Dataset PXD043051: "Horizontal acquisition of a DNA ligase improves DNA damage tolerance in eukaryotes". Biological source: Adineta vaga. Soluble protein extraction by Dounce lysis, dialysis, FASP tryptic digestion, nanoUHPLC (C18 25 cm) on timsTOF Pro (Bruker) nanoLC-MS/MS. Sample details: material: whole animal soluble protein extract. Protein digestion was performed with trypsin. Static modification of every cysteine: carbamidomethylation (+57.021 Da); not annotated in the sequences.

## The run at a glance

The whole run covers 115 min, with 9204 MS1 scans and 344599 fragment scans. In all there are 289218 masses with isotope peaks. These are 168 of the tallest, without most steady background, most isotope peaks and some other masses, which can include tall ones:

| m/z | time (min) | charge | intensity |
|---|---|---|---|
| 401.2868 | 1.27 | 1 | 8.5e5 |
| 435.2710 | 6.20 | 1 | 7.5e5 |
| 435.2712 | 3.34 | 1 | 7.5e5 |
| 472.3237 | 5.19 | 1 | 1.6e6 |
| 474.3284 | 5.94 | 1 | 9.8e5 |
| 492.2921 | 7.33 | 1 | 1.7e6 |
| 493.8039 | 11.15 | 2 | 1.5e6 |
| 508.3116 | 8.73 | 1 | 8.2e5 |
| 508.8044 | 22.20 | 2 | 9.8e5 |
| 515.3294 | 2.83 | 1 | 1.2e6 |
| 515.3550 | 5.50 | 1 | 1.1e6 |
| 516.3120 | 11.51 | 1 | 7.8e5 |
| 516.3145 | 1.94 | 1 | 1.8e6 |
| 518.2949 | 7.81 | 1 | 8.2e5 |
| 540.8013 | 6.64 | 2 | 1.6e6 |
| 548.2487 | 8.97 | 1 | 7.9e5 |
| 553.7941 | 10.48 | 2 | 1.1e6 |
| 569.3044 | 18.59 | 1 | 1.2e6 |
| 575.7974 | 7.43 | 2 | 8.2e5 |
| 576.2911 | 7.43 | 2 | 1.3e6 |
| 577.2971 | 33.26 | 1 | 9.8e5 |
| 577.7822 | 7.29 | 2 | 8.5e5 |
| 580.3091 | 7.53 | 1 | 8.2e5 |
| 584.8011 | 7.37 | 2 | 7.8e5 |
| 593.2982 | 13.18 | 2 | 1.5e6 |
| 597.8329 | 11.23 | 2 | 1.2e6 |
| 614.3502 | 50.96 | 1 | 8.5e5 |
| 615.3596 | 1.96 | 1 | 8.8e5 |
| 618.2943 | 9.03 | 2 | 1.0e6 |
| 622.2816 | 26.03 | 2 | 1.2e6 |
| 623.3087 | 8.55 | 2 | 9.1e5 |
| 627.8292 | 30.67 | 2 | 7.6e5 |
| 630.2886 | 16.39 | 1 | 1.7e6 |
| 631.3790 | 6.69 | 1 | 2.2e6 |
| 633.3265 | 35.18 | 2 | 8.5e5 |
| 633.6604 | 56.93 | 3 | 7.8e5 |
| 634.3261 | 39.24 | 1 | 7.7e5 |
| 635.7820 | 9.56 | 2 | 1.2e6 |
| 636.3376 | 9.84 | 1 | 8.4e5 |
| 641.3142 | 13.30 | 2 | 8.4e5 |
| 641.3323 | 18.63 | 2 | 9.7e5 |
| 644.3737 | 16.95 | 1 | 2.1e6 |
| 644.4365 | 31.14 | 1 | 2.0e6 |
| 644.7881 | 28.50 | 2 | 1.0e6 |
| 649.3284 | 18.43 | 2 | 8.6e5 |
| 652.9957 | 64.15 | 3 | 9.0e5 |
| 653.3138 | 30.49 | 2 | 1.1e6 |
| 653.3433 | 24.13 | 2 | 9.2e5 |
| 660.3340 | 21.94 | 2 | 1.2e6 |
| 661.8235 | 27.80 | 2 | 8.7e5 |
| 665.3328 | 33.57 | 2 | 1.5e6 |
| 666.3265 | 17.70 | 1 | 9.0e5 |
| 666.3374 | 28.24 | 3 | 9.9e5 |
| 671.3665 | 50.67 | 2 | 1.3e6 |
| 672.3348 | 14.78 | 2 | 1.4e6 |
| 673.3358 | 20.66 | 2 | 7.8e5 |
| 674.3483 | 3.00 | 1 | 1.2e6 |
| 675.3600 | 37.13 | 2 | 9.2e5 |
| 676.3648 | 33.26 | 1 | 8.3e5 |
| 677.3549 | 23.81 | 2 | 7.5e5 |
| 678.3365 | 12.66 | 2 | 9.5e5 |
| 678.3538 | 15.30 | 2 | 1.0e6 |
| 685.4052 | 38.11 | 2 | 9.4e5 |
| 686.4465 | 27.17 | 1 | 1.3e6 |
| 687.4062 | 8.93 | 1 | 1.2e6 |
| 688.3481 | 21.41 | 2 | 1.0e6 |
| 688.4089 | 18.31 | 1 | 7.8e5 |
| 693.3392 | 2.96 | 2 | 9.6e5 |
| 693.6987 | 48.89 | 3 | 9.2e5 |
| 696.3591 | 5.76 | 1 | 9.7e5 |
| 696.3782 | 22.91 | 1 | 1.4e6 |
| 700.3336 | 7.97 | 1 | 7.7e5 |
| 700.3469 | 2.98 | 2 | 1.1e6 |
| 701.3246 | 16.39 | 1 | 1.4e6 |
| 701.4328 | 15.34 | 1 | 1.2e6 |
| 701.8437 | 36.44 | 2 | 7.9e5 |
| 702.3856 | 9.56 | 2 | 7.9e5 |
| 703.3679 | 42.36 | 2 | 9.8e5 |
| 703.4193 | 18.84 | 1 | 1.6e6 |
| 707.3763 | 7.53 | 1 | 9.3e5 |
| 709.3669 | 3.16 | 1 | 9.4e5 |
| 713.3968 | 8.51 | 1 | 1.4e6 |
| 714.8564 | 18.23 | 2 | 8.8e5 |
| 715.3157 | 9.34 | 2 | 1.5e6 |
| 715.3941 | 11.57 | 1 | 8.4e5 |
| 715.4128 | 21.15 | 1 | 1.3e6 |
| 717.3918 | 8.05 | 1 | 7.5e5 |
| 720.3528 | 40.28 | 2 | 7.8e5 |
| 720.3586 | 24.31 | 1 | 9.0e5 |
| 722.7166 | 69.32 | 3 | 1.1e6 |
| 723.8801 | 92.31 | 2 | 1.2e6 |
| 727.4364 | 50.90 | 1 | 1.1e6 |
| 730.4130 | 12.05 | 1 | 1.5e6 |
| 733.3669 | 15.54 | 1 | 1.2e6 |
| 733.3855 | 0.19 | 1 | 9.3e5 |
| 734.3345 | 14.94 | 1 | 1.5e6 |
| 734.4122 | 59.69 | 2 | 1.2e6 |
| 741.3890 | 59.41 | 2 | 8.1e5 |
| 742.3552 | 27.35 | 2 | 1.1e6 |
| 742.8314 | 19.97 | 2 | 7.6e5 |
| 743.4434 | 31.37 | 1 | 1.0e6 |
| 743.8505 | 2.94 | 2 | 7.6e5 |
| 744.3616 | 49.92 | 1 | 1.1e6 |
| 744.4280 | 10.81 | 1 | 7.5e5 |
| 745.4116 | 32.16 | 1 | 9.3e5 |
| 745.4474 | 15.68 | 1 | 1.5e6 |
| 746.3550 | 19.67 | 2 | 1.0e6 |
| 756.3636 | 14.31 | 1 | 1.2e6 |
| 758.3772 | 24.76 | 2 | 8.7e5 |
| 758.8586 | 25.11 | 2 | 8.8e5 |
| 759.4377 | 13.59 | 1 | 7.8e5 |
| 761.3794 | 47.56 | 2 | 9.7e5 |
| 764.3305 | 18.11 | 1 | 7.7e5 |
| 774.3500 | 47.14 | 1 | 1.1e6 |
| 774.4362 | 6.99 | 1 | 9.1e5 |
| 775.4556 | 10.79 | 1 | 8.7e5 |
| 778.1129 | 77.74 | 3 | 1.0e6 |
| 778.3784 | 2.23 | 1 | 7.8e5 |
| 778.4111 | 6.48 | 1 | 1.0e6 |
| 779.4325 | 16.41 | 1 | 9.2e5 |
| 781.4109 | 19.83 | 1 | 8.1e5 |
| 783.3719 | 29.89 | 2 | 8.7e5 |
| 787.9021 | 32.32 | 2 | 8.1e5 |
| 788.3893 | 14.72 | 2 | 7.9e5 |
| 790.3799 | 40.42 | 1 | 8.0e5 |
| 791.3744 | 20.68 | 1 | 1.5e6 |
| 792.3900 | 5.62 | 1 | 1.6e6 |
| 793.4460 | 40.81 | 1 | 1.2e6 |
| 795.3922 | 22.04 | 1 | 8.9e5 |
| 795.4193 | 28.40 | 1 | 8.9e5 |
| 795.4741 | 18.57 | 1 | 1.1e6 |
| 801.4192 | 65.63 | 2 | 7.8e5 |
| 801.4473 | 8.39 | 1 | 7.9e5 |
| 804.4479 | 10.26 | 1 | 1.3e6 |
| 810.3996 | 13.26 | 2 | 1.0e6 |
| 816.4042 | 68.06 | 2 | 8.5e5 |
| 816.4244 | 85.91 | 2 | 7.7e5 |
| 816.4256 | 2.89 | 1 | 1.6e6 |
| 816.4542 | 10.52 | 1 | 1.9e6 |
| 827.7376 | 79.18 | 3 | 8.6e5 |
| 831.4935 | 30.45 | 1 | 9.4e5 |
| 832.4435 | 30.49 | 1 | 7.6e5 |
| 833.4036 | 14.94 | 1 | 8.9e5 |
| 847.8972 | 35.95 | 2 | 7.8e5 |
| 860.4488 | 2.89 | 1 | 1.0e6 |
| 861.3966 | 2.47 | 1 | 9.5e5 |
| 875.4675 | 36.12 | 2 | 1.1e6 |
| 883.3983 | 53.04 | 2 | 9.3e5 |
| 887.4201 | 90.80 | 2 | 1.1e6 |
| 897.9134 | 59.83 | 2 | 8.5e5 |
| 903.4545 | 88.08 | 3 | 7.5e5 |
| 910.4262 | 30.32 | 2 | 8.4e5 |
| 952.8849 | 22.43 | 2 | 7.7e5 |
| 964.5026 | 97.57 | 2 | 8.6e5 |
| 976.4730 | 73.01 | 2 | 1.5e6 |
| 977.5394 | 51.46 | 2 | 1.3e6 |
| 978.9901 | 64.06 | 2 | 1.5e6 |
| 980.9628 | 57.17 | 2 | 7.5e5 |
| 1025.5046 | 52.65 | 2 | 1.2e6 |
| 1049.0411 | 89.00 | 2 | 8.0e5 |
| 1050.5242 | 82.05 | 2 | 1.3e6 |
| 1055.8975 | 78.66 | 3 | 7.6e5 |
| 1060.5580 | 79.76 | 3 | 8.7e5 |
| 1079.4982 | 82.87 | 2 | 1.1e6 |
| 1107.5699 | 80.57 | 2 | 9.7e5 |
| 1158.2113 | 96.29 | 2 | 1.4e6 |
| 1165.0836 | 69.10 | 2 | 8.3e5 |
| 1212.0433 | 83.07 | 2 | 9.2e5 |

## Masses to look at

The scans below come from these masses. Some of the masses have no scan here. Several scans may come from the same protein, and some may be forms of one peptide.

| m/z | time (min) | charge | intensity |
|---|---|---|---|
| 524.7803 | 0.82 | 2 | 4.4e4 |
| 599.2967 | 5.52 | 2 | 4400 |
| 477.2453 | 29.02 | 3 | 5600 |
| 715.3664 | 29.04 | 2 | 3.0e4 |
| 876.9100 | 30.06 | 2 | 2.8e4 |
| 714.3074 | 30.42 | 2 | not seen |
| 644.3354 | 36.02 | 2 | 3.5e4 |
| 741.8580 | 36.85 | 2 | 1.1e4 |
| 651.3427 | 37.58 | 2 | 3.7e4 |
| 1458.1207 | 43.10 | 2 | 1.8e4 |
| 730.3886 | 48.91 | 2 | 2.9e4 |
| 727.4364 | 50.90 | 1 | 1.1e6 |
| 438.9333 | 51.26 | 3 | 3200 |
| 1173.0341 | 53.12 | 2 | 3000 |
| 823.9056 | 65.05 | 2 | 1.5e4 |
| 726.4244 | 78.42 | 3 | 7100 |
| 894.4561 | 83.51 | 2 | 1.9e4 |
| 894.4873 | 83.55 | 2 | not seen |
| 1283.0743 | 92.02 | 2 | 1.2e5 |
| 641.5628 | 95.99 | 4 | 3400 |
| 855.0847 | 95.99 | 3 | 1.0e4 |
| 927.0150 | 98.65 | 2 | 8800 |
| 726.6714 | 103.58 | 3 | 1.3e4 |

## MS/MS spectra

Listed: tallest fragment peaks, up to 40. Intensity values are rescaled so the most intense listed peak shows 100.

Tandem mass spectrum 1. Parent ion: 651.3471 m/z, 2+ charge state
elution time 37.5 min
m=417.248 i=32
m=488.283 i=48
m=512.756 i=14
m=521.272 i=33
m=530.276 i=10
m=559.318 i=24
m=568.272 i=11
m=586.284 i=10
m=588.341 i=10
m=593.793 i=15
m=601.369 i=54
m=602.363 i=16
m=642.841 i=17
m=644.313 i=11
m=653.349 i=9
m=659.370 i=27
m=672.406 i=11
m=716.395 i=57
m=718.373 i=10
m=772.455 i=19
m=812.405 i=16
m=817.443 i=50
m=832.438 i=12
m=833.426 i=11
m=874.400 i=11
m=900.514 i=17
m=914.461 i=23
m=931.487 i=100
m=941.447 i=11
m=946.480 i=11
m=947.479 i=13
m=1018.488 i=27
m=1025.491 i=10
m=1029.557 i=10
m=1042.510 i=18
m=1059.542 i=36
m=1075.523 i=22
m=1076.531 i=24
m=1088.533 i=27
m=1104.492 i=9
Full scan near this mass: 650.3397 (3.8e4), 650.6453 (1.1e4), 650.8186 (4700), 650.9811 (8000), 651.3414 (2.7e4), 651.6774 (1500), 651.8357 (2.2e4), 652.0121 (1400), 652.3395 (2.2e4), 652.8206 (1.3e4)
Ion assignments:
y3	417.248
y4	488.283
y5	601.369
y6	716.395
y7	817.443
y8	931.487
y9	1059.542
y9^2+	530.276
b5	586.284
y8-NH3	914.461
y9-NH3	1042.510
y9-H2O^2+	521.272
b5-H2O	568.272
Candidate: EIQNTDLALER [90%]
From: a variant or close relative of C3H1-type domain-containing protein (EDS130_LOCUS11574, A0A814C7G3, Adineta ricciae)
Probable co-eluting peptide: VQENCIDLVGR [z=2] - y5 559.318, y6 672.406, y7 832.438, y8 946.480, y9 1075.523

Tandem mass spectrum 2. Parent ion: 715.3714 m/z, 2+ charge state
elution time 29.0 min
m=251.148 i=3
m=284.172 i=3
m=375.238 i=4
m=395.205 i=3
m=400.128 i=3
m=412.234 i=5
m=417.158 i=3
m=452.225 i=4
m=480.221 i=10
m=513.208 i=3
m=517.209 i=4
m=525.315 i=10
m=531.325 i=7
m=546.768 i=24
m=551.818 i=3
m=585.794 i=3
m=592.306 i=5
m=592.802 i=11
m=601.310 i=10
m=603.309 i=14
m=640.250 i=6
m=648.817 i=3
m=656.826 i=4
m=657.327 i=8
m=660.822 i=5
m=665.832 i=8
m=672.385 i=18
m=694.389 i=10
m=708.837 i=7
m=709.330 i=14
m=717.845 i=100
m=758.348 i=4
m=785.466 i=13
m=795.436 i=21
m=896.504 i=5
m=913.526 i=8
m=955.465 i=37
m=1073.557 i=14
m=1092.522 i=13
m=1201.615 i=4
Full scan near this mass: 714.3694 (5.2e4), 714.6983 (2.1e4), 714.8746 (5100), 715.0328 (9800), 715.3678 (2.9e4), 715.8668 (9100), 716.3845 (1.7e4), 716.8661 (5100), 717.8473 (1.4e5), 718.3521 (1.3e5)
Ion assignments:
y2	284.172
y3	412.234
y4	525.315
y5	672.385
y6	785.466
y7	913.526
y8	1073.557
y9	1201.615
y9^2+	601.310
y10^2+	665.832
b4	517.209
b6	758.348
y3-NH3	395.205
y7-NH3	896.504
y9-NH3^2+	592.802
y10-H2O^2+	656.826
int. QCQ	417.158
Candidate: VEQCQLFLQHK [99%]
From: C3H1-type domain-containing protein (EDS130_LOCUS11574, A0A814C7G3, Adineta ricciae)

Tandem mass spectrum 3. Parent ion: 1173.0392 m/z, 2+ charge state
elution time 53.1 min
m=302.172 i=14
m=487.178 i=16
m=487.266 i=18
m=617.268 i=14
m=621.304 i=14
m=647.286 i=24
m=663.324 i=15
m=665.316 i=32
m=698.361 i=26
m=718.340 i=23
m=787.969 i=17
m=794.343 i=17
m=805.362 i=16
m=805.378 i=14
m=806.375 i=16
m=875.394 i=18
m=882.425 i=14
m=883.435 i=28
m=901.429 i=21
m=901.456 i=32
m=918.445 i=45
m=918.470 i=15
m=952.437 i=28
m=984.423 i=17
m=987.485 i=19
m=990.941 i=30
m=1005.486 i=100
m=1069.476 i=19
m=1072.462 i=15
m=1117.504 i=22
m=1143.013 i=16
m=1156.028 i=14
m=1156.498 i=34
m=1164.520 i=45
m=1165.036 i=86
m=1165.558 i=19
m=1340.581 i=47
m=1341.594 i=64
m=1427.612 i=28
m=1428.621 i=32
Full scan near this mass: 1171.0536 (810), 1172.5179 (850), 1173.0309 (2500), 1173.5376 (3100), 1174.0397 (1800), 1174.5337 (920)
Ion assignments:
y9	1069.476
y10	1156.498
y12	1340.581
y13	1427.612
b3	302.172
b7	718.340
b8	805.362
b9	918.445
b10	1005.486
b9-NH3	901.429
b10-H2O	987.485
parent-NH3^2+	1164.520
y12 iso1	1341.594
y13 iso1	1428.621
Candidate: LSTTSNNSLSPSSSATEM[+15.9949]DLMR [45%]; else LSTTSNNSLSPSSSATEMDLM[+15.9949]R [45%]
The peaks do not settle the modification site.
From: C3H1-type domain-containing protein (EDS130_LOCUS11574, A0A814C7G3, Adineta ricciae)

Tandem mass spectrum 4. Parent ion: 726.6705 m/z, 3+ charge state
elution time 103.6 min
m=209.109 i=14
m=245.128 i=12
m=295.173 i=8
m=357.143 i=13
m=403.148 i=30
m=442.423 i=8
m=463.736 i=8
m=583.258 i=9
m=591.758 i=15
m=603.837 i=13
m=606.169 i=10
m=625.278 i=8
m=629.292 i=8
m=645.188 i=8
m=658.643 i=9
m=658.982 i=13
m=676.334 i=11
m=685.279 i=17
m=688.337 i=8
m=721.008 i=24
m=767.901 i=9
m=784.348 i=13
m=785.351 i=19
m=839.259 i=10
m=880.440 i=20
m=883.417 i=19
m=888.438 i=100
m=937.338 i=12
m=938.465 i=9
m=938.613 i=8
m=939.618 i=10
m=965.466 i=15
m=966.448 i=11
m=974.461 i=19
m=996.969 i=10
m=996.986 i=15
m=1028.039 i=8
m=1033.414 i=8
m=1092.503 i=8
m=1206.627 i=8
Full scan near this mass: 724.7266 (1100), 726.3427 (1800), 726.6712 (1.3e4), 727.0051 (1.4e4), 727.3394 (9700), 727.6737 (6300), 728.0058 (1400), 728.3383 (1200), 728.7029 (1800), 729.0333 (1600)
Ion assignments: no assignments
Candidate: no confident match

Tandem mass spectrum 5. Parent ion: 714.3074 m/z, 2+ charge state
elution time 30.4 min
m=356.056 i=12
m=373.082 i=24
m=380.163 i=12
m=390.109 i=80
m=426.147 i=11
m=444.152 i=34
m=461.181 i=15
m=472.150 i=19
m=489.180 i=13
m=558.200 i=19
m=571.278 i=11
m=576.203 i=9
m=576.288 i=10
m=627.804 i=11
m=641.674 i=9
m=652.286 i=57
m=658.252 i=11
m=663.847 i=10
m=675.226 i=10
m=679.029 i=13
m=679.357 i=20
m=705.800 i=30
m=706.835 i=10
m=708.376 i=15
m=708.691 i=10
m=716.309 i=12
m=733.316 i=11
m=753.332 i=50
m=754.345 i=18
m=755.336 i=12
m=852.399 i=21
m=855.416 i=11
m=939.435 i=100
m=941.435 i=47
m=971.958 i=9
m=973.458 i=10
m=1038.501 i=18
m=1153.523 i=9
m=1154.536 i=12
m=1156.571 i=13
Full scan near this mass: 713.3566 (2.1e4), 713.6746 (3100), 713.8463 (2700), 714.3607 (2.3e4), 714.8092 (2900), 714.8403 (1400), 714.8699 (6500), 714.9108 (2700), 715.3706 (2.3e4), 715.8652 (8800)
Ion assignments:
y5	652.286
y6	753.332
y7	852.399
y8	939.435
y9	1038.501
y10	1153.523
b3	390.109
b4	489.180
b5	576.203
b3-NH3	373.082
b4-NH3	472.150
b5-H2O	558.200
b6-NH3	658.252
a4	461.181
parent-NH3^2+	705.800
Candidate: CNDVSVTGYCPR [99%]
From: C3H1-type domain-containing protein (EDS130_LOCUS11574, A0A814C7G3, Adineta ricciae)

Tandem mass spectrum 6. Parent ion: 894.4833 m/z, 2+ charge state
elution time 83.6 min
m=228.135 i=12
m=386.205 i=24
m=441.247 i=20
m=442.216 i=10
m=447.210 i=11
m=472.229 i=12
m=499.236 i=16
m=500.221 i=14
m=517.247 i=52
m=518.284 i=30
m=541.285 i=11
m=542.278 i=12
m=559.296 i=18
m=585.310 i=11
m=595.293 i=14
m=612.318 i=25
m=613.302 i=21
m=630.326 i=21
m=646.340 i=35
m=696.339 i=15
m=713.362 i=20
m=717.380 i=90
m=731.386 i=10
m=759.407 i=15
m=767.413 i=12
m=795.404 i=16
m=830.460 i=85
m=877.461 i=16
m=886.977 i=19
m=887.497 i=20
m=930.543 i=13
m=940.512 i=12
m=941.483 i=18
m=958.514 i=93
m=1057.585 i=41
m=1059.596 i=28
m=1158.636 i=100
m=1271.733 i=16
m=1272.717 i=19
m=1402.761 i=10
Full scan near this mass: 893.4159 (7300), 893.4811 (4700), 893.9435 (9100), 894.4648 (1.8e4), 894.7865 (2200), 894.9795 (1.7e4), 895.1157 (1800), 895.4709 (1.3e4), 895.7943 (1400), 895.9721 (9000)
Ion assignments:
y4	518.284
y5	646.340
y6	717.380
y9	1057.585
y10	1158.636
y11	1271.733
y12	1402.761
b4	386.205
b5	517.247
b6	630.326
b7	731.386
b8	830.460
b9	958.514
y8-H2O	940.512
b5-H2O	499.236
b5-NH3	500.221
b6-H2O	612.318
b6-NH3	613.302
b7-H2O	713.362
b9-NH3	941.483
int. LN	228.135
int. QLAQ	441.247
Candidate: ASLNMLTVQLAQELEK [99%]
From: carbonyl reductase (NADPH) (EDS130_LOCUS7848, A0A813X4Z4, Adineta ricciae)

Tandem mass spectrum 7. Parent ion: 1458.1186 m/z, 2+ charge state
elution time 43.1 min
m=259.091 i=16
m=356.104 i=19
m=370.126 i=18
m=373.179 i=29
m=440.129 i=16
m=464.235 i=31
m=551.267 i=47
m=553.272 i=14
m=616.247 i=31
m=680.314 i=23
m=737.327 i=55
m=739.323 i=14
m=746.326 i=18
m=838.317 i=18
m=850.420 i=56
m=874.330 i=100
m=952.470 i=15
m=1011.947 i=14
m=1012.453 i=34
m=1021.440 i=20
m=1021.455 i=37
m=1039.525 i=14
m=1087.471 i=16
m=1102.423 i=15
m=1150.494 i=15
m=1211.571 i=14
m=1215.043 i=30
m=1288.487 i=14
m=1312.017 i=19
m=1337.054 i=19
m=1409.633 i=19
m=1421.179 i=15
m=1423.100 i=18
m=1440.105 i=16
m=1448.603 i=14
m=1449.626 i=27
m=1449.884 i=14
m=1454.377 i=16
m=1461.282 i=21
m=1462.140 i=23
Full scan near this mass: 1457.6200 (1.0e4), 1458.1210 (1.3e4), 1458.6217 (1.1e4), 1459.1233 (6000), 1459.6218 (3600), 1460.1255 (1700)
Ion assignments: no assignments
Candidate: unknown

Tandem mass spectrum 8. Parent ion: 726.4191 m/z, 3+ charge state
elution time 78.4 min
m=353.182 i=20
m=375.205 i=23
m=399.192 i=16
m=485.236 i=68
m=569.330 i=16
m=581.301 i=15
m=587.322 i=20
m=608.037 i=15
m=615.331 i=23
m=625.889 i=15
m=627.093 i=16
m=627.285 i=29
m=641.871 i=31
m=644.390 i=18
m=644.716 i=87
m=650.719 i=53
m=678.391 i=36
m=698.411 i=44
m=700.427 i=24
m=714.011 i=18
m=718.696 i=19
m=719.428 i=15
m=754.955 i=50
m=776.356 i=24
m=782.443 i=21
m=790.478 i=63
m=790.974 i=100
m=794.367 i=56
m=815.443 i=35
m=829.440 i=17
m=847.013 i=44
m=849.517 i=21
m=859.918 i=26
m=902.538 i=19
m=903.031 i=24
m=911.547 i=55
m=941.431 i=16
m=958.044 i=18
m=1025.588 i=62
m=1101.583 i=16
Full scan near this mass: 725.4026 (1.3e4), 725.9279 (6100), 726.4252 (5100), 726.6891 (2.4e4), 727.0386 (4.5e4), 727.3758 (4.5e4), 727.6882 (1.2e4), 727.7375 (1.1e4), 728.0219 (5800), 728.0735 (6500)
Ion assignments:
y5	678.391
y6	815.443
y8	1025.588
y10^2+	641.871
y11^2+	698.411
y12^2+	754.955
y13^2+	790.478
y14^2+	847.013
b4	485.236
b7	782.443
y15-NH3^2+	902.538
b5-NH3	581.301
y13^2+ iso1	790.974
Candidate: DLQQLALIEKPLHLNYLR [90%]
From: a variant or close relative of C3H1-type domain-containing protein (EDS130_LOCUS11574, A0A814C7G3, Adineta ricciae)

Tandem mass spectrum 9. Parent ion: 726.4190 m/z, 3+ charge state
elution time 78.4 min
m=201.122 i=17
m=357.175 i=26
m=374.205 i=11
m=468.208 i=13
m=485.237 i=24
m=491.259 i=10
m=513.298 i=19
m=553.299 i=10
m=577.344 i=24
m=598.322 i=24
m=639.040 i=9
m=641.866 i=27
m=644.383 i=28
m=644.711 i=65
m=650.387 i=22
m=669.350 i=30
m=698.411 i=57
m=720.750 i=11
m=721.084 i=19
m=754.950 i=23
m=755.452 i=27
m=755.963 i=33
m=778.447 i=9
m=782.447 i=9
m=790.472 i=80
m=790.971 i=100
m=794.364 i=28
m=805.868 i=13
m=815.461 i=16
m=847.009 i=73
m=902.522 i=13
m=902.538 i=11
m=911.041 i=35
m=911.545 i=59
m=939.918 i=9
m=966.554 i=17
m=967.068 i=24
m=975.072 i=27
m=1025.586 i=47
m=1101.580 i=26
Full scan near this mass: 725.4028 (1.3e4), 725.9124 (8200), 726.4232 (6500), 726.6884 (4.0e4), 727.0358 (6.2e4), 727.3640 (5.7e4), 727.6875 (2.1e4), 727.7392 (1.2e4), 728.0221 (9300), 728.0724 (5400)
The same precursor as scan 8 and at about the same time. The peaks in common include that scan's b7, y6, y8, y10^2+, y11^2+, y12^2+, y13^2+ and y14^2+.
Ion assignments:
y6	815.461
y8	1025.586
y8^2+	513.298
y9^2+	577.344
y10^2+	641.866
y11^2+	698.411
y12^2+	754.950
y13^2+	790.472
y14^2+	847.009
y15^2+	911.041
y16^2+	975.072
y16^3+	650.387
b3	357.175
b4	485.237
b5	598.322
b6	669.350
b7	782.447
y15-NH3^2+	902.522
y16-NH3^2+	966.554
b4-NH3	468.208
a2	201.122
parent-NH3^3+	720.750
parent-NH3^3+ iso1	721.084
y12^2+ iso1	755.452
y13^2+ iso1	790.971
y15^2+ iso1	911.545
Candidate: DLQQLALIEKPLHLNYLR [99%]
From: a variant or close relative of C3H1-type domain-containing protein (EDS130_LOCUS11574, A0A814C7G3, Adineta ricciae)

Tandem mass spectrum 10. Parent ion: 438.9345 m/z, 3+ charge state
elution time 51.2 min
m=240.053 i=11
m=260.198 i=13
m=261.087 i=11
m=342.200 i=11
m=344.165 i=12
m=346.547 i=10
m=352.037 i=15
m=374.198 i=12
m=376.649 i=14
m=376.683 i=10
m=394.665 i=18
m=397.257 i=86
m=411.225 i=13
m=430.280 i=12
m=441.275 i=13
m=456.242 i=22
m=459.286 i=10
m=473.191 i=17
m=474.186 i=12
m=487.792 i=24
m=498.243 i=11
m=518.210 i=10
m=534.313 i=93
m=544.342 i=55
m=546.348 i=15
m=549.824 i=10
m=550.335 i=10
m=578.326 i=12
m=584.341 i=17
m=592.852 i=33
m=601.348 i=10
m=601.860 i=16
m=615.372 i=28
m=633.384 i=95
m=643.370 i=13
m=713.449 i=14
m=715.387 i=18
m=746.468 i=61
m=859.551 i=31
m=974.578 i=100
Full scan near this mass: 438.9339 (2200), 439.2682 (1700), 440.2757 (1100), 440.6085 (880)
Ion assignments:
y2	260.198
y3	397.257
y4	534.313
y5	633.384
y6	746.468
y7	859.551
y7^2+	430.280
y8	974.578
y8^2+	487.792
y9^2+	544.342
y10^2+	601.348
b4	456.242
y10-NH3^2+	592.852
int. IDL	342.200
Candidate: INIDLLVHHLK [99%]
From: Serine/threonine-protein phosphatase (EDS130_LOCUS33756, A0A815I3G0, Adineta ricciae)

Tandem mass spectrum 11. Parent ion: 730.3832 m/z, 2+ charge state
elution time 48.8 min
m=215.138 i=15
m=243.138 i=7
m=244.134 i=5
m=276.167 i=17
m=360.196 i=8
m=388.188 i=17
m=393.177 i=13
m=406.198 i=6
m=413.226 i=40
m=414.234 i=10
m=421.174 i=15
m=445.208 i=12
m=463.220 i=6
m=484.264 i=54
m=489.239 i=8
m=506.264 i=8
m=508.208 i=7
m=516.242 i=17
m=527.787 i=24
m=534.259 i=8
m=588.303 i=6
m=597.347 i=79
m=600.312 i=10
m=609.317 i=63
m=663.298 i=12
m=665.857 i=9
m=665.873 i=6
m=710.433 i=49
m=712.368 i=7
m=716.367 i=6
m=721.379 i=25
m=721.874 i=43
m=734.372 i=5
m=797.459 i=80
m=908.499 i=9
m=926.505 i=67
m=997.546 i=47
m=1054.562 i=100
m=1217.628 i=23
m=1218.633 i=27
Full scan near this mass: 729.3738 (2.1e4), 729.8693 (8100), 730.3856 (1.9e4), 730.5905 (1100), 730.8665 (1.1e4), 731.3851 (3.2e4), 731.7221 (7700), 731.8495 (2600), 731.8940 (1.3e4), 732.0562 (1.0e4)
Ion assignments:
y2	276.167
y3	413.226
y4	484.264
y5	597.347
y6	710.433
y7	797.459
y8	926.505
y9	997.546
y10	1054.562
y10^2+	527.787
y11	1217.628
y11^2+	609.317
y12^2+	665.857
b2	243.138
b3	406.198
b4	463.220
b5	534.259
b6	663.298
y8-H2O	908.499
y11-H2O^2+	600.312
b3-H2O	388.188
b4-H2O	445.208
b5-H2O	516.242
a2	215.138
a5	506.264
parent-H2O^2+	721.379
parent-NH3^2+	721.874
int. YGAE	421.174
y11 iso1	1218.633
Candidate: ELYGAESLLAHTR [99%]
From: Uncharacterized protein (IZO911_LOCUS18667, A0A814I5S3, Adineta steineri)

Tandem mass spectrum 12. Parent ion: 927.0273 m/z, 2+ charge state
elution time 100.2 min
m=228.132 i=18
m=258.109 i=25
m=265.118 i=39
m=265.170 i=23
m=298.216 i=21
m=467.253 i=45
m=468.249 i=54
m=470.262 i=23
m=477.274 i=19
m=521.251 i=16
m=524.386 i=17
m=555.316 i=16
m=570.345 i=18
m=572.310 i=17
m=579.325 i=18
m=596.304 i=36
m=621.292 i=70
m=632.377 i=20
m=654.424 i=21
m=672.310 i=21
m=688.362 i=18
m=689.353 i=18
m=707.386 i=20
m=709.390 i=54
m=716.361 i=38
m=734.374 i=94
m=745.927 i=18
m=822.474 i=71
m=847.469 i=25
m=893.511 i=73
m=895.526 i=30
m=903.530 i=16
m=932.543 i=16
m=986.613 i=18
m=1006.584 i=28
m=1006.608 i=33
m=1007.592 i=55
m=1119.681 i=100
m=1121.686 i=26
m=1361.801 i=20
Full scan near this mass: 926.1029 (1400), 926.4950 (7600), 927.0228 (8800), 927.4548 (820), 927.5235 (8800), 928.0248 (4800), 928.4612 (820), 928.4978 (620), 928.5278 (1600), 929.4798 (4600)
Ion assignments:
y4	468.249
y5	596.304
y6	709.390
y7	822.474
y8	893.511
y9	1006.584
y10	1119.681
y12	1361.801
b2	265.118
b5	621.292
b6	734.374
b7	847.469
b6-H2O	716.361
int. QE	258.109
int. ILA	298.216
int. VQEI	470.262
Candidate: TYVQEIILALIQGYTK [99%]
From: Serine/threonine-protein phosphatase (EDS130_LOCUS33756, A0A815I3G0, Adineta ricciae)

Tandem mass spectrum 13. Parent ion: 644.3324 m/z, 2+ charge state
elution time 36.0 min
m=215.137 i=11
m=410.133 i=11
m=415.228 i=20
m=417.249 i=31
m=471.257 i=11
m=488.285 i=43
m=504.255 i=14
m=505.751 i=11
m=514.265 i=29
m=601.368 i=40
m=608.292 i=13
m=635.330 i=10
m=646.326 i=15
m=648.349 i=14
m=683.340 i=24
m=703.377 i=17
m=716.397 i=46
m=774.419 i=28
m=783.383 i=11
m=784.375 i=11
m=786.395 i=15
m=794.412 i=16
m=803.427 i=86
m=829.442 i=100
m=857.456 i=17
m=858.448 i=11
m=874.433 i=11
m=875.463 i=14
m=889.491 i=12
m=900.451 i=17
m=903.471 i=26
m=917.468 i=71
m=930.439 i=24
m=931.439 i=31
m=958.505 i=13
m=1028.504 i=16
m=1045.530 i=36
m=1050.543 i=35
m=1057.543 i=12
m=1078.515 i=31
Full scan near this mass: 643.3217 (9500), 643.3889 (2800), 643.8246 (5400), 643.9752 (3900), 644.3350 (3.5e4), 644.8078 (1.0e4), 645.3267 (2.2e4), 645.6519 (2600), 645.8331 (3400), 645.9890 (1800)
Ion assignments:
y3	417.249
y4	488.285
y5	601.368
y6	716.397
y7	803.427
y8	917.468
y9	1045.530
y4-NH3	471.257
y7-NH3	786.395
y8-NH3	900.451
y9-NH3	1028.504
y9-H2O^2+	514.265
a2	215.137
parent-H2O^2+	635.330
Candidate: EIQNSDLALER [99%]
From: C3H1-type domain-containing protein (EDS130_LOCUS11574, A0A814C7G3, Adineta ricciae)

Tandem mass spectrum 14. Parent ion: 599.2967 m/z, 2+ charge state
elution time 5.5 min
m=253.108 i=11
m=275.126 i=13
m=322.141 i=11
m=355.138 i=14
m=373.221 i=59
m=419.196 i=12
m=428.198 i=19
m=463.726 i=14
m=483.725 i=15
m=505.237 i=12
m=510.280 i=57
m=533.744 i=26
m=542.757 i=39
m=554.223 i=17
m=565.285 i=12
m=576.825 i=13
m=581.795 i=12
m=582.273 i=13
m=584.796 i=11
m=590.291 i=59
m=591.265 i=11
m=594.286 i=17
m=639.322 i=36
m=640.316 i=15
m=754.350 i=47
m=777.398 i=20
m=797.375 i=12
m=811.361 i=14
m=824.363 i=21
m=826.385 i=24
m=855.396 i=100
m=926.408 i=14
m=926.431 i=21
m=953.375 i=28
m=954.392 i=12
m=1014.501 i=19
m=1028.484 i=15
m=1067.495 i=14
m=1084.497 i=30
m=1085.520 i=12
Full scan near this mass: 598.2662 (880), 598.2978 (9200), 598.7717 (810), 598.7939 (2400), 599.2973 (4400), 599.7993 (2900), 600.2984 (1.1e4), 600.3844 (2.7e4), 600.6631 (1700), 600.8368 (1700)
Ion assignments:
y3	373.221
y4	510.280
y5	639.322
y6	754.350
y7	855.396
y7^2+	428.198
y8	926.431
y8^2+	463.726
y10	1084.497
y10^2+	542.757
y7-H2O^2+	419.196
y9-H2O^2+	505.237
y10-H2O^2+	533.744
parent-H2O^2+	590.291
Candidate: LGTATDEHPTR [99%]
From: Uncharacterized protein (EDS130_LOCUS5475, A0A815VBA1, Adineta ricciae)

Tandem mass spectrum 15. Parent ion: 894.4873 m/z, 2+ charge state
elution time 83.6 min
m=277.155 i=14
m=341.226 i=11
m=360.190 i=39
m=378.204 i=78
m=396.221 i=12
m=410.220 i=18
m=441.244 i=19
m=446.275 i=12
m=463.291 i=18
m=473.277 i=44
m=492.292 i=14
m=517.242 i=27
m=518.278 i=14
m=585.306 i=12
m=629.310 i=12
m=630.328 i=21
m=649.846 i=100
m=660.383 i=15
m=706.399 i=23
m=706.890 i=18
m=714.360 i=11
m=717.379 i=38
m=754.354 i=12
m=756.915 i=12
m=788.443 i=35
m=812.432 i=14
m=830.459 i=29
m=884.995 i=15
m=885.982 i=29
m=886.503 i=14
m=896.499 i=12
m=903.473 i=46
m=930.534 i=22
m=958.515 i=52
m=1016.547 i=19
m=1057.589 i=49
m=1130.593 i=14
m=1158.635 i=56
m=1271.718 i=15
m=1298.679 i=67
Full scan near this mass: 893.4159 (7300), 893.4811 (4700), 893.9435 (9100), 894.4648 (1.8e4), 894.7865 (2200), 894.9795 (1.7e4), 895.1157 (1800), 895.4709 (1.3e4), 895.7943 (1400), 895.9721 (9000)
Same precursor as scan 6 and at about the same time. Recurring here: that scan's b5, b6, b9, y4, y6, y9, y10 and y11.
Ion assignments:
y4	518.278
y6	717.379
y9	1057.589
y10	1158.635
y11	1271.718
b5	517.242
b6	630.328
b9	958.515
y5-NH3	629.310
b7-NH3	714.360
b8-H2O	812.432
int. QLAQ	441.244
Candidate: ASLNMLTVQLAQELEK [90%]
From: carbonyl reductase (NADPH) (EDS130_LOCUS7848, A0A813X4Z4, Adineta ricciae)

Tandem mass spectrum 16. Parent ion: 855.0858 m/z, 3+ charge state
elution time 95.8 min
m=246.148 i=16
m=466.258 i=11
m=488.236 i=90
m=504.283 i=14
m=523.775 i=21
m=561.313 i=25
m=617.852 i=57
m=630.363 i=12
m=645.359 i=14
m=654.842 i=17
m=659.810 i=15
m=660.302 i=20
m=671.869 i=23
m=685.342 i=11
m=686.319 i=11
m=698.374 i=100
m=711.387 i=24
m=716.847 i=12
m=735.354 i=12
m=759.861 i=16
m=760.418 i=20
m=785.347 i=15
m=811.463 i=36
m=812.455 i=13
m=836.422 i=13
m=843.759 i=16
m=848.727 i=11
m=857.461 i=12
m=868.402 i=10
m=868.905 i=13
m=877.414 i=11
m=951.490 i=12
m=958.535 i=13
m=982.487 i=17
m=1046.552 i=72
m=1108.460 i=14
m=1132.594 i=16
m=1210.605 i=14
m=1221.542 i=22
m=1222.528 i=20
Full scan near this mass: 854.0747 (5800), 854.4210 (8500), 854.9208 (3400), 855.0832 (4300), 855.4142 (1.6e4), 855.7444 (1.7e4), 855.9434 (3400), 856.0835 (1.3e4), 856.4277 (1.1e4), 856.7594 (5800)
Ion assignments:
y4	488.236
y6	698.374
y7	811.463
y8	958.535
y10	1132.594
y12^2+	671.869
b9	1108.460
b10	1221.542
b11^2+	659.810
b13^2+	759.861
int. PLSSFI	645.359
Candidate: DFDLHYTSELPLSSFIPIPEDK [90%]
From: a variant or close relative of C3H1-type domain-containing protein (EDS130_LOCUS11574, A0A814C7G3, Adineta ricciae)

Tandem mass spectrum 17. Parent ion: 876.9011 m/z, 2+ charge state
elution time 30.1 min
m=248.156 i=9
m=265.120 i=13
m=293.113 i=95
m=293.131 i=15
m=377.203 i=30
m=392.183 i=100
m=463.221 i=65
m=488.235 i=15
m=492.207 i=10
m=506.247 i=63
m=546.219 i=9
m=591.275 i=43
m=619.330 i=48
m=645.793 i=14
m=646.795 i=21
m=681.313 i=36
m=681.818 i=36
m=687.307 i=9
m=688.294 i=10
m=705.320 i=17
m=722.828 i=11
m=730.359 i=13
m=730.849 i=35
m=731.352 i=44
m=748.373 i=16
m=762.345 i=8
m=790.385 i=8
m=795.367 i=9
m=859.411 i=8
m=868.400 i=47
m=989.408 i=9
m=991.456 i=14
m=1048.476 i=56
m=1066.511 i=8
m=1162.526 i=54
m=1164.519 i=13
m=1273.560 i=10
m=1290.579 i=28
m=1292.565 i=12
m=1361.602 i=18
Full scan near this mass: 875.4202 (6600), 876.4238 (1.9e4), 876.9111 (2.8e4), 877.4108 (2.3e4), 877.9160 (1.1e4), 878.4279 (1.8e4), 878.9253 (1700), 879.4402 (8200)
Ion assignments:
y3	377.203
y4	506.247
y5	619.330
y6	748.373
y8	991.456
y9	1048.476
y10	1162.526
y11	1290.579
y11^2+	645.793
y12	1361.602
y12^2+	681.313
y13^2+	730.849
y14^2+	795.367
b2	293.113
b3	392.183
b4	463.221
b5	591.275
b6	705.320
b7	762.345
y4-H2O	488.235
y6-H2O	730.359
y6-NH3	731.352
y7-NH3	859.411
y11-NH3	1273.560
b6-H2O	687.307
b6-NH3	688.294
a2	265.120
y12^2+ iso1	681.818
Candidate: YEVAQNGDQEIEETK [99%]
From: C3H1-type domain-containing protein (EDS130_LOCUS11574, A0A814C7G3, Adineta ricciae)

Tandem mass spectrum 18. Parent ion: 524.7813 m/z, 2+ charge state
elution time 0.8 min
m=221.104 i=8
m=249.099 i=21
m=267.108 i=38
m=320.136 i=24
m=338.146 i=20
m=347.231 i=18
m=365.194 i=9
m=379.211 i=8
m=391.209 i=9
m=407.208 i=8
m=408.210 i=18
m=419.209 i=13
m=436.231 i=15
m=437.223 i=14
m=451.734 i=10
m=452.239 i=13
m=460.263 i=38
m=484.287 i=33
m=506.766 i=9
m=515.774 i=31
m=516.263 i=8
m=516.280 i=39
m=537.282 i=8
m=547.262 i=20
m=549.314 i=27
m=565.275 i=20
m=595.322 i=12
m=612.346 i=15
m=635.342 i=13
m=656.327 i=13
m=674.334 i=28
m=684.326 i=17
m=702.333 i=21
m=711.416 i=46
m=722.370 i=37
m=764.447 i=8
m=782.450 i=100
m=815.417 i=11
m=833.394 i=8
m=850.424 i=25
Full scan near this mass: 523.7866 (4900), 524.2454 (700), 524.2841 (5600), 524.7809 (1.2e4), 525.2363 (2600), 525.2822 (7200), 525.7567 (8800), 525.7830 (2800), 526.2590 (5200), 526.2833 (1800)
Ion assignments:
y3	347.231
y4	484.287
y5	612.346
y6	711.416
y7	782.450
y8^2+	460.263
b2	267.108
b3	338.146
b4	437.223
b5	565.275
b6	702.333
b7	815.417
b7^2+	408.210
b8^2+	451.734
y5-NH3	595.322
y7-H2O	764.447
b2-H2O	249.099
b3-H2O	320.136
b4-H2O	419.209
b5-H2O	547.262
b6-H2O	684.326
a5	537.282
a6	674.334
parent-H2O^2+	515.774
parent-NH3^2+	516.263
int. VQH	365.194
int. QHL	379.211
int. HAVQ	436.231
parent-H2O^2+ iso1	516.280
Candidate: EHAVQHLSK [99%]
From: Uncharacterized protein (EDS130_LOCUS22717, A0A814KFL6, Adineta ricciae)

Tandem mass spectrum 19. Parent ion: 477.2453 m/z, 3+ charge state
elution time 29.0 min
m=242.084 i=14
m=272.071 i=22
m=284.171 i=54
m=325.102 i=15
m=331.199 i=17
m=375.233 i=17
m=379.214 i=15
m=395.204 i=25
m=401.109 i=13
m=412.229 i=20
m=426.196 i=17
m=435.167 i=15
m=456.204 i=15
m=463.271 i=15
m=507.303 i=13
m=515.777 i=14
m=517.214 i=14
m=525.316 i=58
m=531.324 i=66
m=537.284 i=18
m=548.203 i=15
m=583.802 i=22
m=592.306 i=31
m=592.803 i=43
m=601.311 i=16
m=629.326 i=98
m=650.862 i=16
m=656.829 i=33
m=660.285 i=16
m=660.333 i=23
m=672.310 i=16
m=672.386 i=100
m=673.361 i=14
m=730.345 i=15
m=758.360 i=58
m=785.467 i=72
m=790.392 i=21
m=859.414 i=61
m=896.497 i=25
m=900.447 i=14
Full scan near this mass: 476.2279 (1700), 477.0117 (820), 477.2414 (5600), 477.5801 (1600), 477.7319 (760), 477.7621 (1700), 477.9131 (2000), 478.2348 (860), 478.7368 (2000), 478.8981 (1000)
The same neutral mass as scan 2, at another charge and at about the same time. Shared peaks include that scan's b4, b6, y2, y3, y4, y5, y6 and y9^2+.
Ion assignments:
y2	284.171
y3	412.229
y4	525.316
y5	672.386
y6	785.467
y8^2+	537.284
y9^2+	601.311
b4	517.214
b6	758.360
y3-NH3	395.204
y4-H2O	507.303
y7-NH3	896.497
y9-NH3^2+	592.803
y10-H2O^2+	656.829
Candidate: VEQCQLFLQHK [99%]
From: C3H1-type domain-containing protein (EDS130_LOCUS11574, A0A814C7G3, Adineta ricciae)

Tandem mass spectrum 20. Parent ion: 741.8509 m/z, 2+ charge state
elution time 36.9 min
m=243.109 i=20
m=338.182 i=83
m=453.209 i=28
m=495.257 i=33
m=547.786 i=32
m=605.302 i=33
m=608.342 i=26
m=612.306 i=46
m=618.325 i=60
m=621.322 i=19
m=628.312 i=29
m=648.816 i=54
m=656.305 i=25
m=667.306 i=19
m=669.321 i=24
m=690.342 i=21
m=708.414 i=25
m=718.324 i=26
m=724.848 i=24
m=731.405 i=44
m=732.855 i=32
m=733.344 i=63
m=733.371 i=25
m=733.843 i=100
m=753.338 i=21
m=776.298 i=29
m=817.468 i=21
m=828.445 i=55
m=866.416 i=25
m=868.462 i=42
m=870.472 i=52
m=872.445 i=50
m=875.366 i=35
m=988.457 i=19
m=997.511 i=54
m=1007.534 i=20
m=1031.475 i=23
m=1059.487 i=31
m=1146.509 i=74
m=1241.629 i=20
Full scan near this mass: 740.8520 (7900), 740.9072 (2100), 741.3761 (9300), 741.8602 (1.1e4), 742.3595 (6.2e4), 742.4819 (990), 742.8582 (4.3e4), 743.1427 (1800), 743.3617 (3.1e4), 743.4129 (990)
Ion assignments:
y4	495.257
y5	608.342
y7	870.472
y8	1007.534
y9^2+	547.786
y10^2+	605.302
y11^2+	648.816
b6	776.298
b7	875.366
b8	988.457
b9	1059.487
parent-H2O^2+	732.855
parent-NH3^2+	733.344
parent-NH3^2+ iso1	733.843
Candidate: WSDSHYVLANYK [99%]
From: C3H1-type domain-containing protein (EDS130_LOCUS11574, A0A814C7G3, Adineta ricciae)

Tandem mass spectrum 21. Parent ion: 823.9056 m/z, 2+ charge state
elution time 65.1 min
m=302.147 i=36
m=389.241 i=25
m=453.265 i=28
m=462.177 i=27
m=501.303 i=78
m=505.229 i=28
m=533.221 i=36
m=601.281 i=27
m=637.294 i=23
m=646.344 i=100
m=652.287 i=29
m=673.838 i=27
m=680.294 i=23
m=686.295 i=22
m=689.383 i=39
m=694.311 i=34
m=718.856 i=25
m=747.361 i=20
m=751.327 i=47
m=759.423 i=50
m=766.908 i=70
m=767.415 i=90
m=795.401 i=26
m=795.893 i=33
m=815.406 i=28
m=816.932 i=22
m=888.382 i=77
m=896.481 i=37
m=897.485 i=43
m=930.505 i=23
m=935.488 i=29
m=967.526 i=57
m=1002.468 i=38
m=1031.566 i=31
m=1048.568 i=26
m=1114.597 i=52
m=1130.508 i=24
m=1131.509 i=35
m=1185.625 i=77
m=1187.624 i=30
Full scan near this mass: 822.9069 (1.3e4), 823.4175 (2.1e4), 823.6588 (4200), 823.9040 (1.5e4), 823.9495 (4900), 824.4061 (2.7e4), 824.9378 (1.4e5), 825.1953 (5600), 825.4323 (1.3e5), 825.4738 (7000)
Ion assignments:
y3	389.241
y5	646.344
y6	759.423
y7	896.481
y8	967.526
y9	1114.597
y10	1185.625
y13^2+	795.401
b3	302.147
b4	462.177
b5	533.221
b6	680.294
b7	751.327
b8	888.382
b10	1130.508
b12^2+	694.311
parent-NH3^2+	815.406
Candidate: GPFCAFAHIEQELK [99%]
From: C3H1-type domain-containing protein (EDS130_LOCUS11574, A0A814C7G3, Adineta ricciae)

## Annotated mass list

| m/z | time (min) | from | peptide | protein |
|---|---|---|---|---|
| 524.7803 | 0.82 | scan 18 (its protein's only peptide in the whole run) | EHAVQHLSK | Uncharacterized protein (A0A814KFL6) (rests on one peptide) |
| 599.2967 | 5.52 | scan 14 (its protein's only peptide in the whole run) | LGTATDEHPTR | Uncharacterized protein (A0A815VBA1) (rests on one peptide) |
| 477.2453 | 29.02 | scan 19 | VEQCQLFLQHK | C3H1-type domain-containing protein (A0A814C7G3) |
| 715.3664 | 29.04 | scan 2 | VEQCQLFLQHK | C3H1-type domain-containing protein (A0A814C7G3) |
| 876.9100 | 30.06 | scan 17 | YEVAQNGDQEIEETK | C3H1-type domain-containing protein (A0A814C7G3) |
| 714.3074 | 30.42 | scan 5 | CNDVSVTGYCPR | C3H1-type domain-containing protein (A0A814C7G3) |
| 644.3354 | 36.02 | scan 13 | EIQNSDLALER | C3H1-type domain-containing protein (A0A814C7G3) |
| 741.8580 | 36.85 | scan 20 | WSDSHYVLANYK | C3H1-type domain-containing protein (A0A814C7G3) |
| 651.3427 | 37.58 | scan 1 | EIQNTDLALER | a variant or close relative of C3H1-type domain-containing protein (A0A814C7G3) |
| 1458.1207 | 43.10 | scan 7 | not assigned | - |
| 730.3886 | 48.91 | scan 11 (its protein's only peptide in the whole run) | ELYGAESLLAHTR | Uncharacterized protein (A0A814I5S3) (rests on one peptide) |
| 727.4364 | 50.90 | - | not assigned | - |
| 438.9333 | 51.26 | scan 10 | INIDLLVHHLK | Serine/threonine-protein phosphatase (A0A815I3G0) |
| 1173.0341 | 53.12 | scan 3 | LSTTSNNSLSPSSSATEM[+15.9949]DLMR (site uncertain) | C3H1-type domain-containing protein (A0A814C7G3) |
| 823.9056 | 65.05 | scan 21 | GPFCAFAHIEQELK | C3H1-type domain-containing protein (A0A814C7G3) |
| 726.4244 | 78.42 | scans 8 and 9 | DLQQLALIEKPLHLNYLR | a variant or close relative of C3H1-type domain-containing protein (A0A814C7G3) |
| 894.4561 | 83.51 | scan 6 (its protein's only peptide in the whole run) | ASLNMLTVQLAQELEK | carbonyl reductase (NADPH) (A0A813X4Z4) (rests on one peptide) |
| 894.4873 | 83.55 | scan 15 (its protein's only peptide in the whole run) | ASLNMLTVQLAQELEK | carbonyl reductase (NADPH) (A0A813X4Z4) (rests on one peptide) |
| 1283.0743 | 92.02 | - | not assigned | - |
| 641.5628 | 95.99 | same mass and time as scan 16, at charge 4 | DFDLHYTSELPLSSFIPIPEDK | a variant or close relative of C3H1-type domain-containing protein (A0A814C7G3) |
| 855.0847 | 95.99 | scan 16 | DFDLHYTSELPLSSFIPIPEDK | a variant or close relative of C3H1-type domain-containing protein (A0A814C7G3) |
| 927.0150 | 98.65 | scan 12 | TYVQEIILALIQGYTK | Serine/threonine-protein phosphatase (A0A815I3G0) |
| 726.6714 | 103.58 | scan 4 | not assigned | - |

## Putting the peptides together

- Scans 1, 2, 3, 5, 8, 9, 13, 16, 17, 19, 20 and 21: 10 peptides of C3H1-type domain-containing protein (EDS130_LOCUS11574, A0A814C7G3, Adineta ricciae) or of its close relatives.
- Scans 10 and 12: 2 peptides of Serine/threonine-protein phosphatase (EDS130_LOCUS33756, A0A815I3G0, Adineta ricciae). These scans cover residues 83-93 and 401-416 of its 510 residues.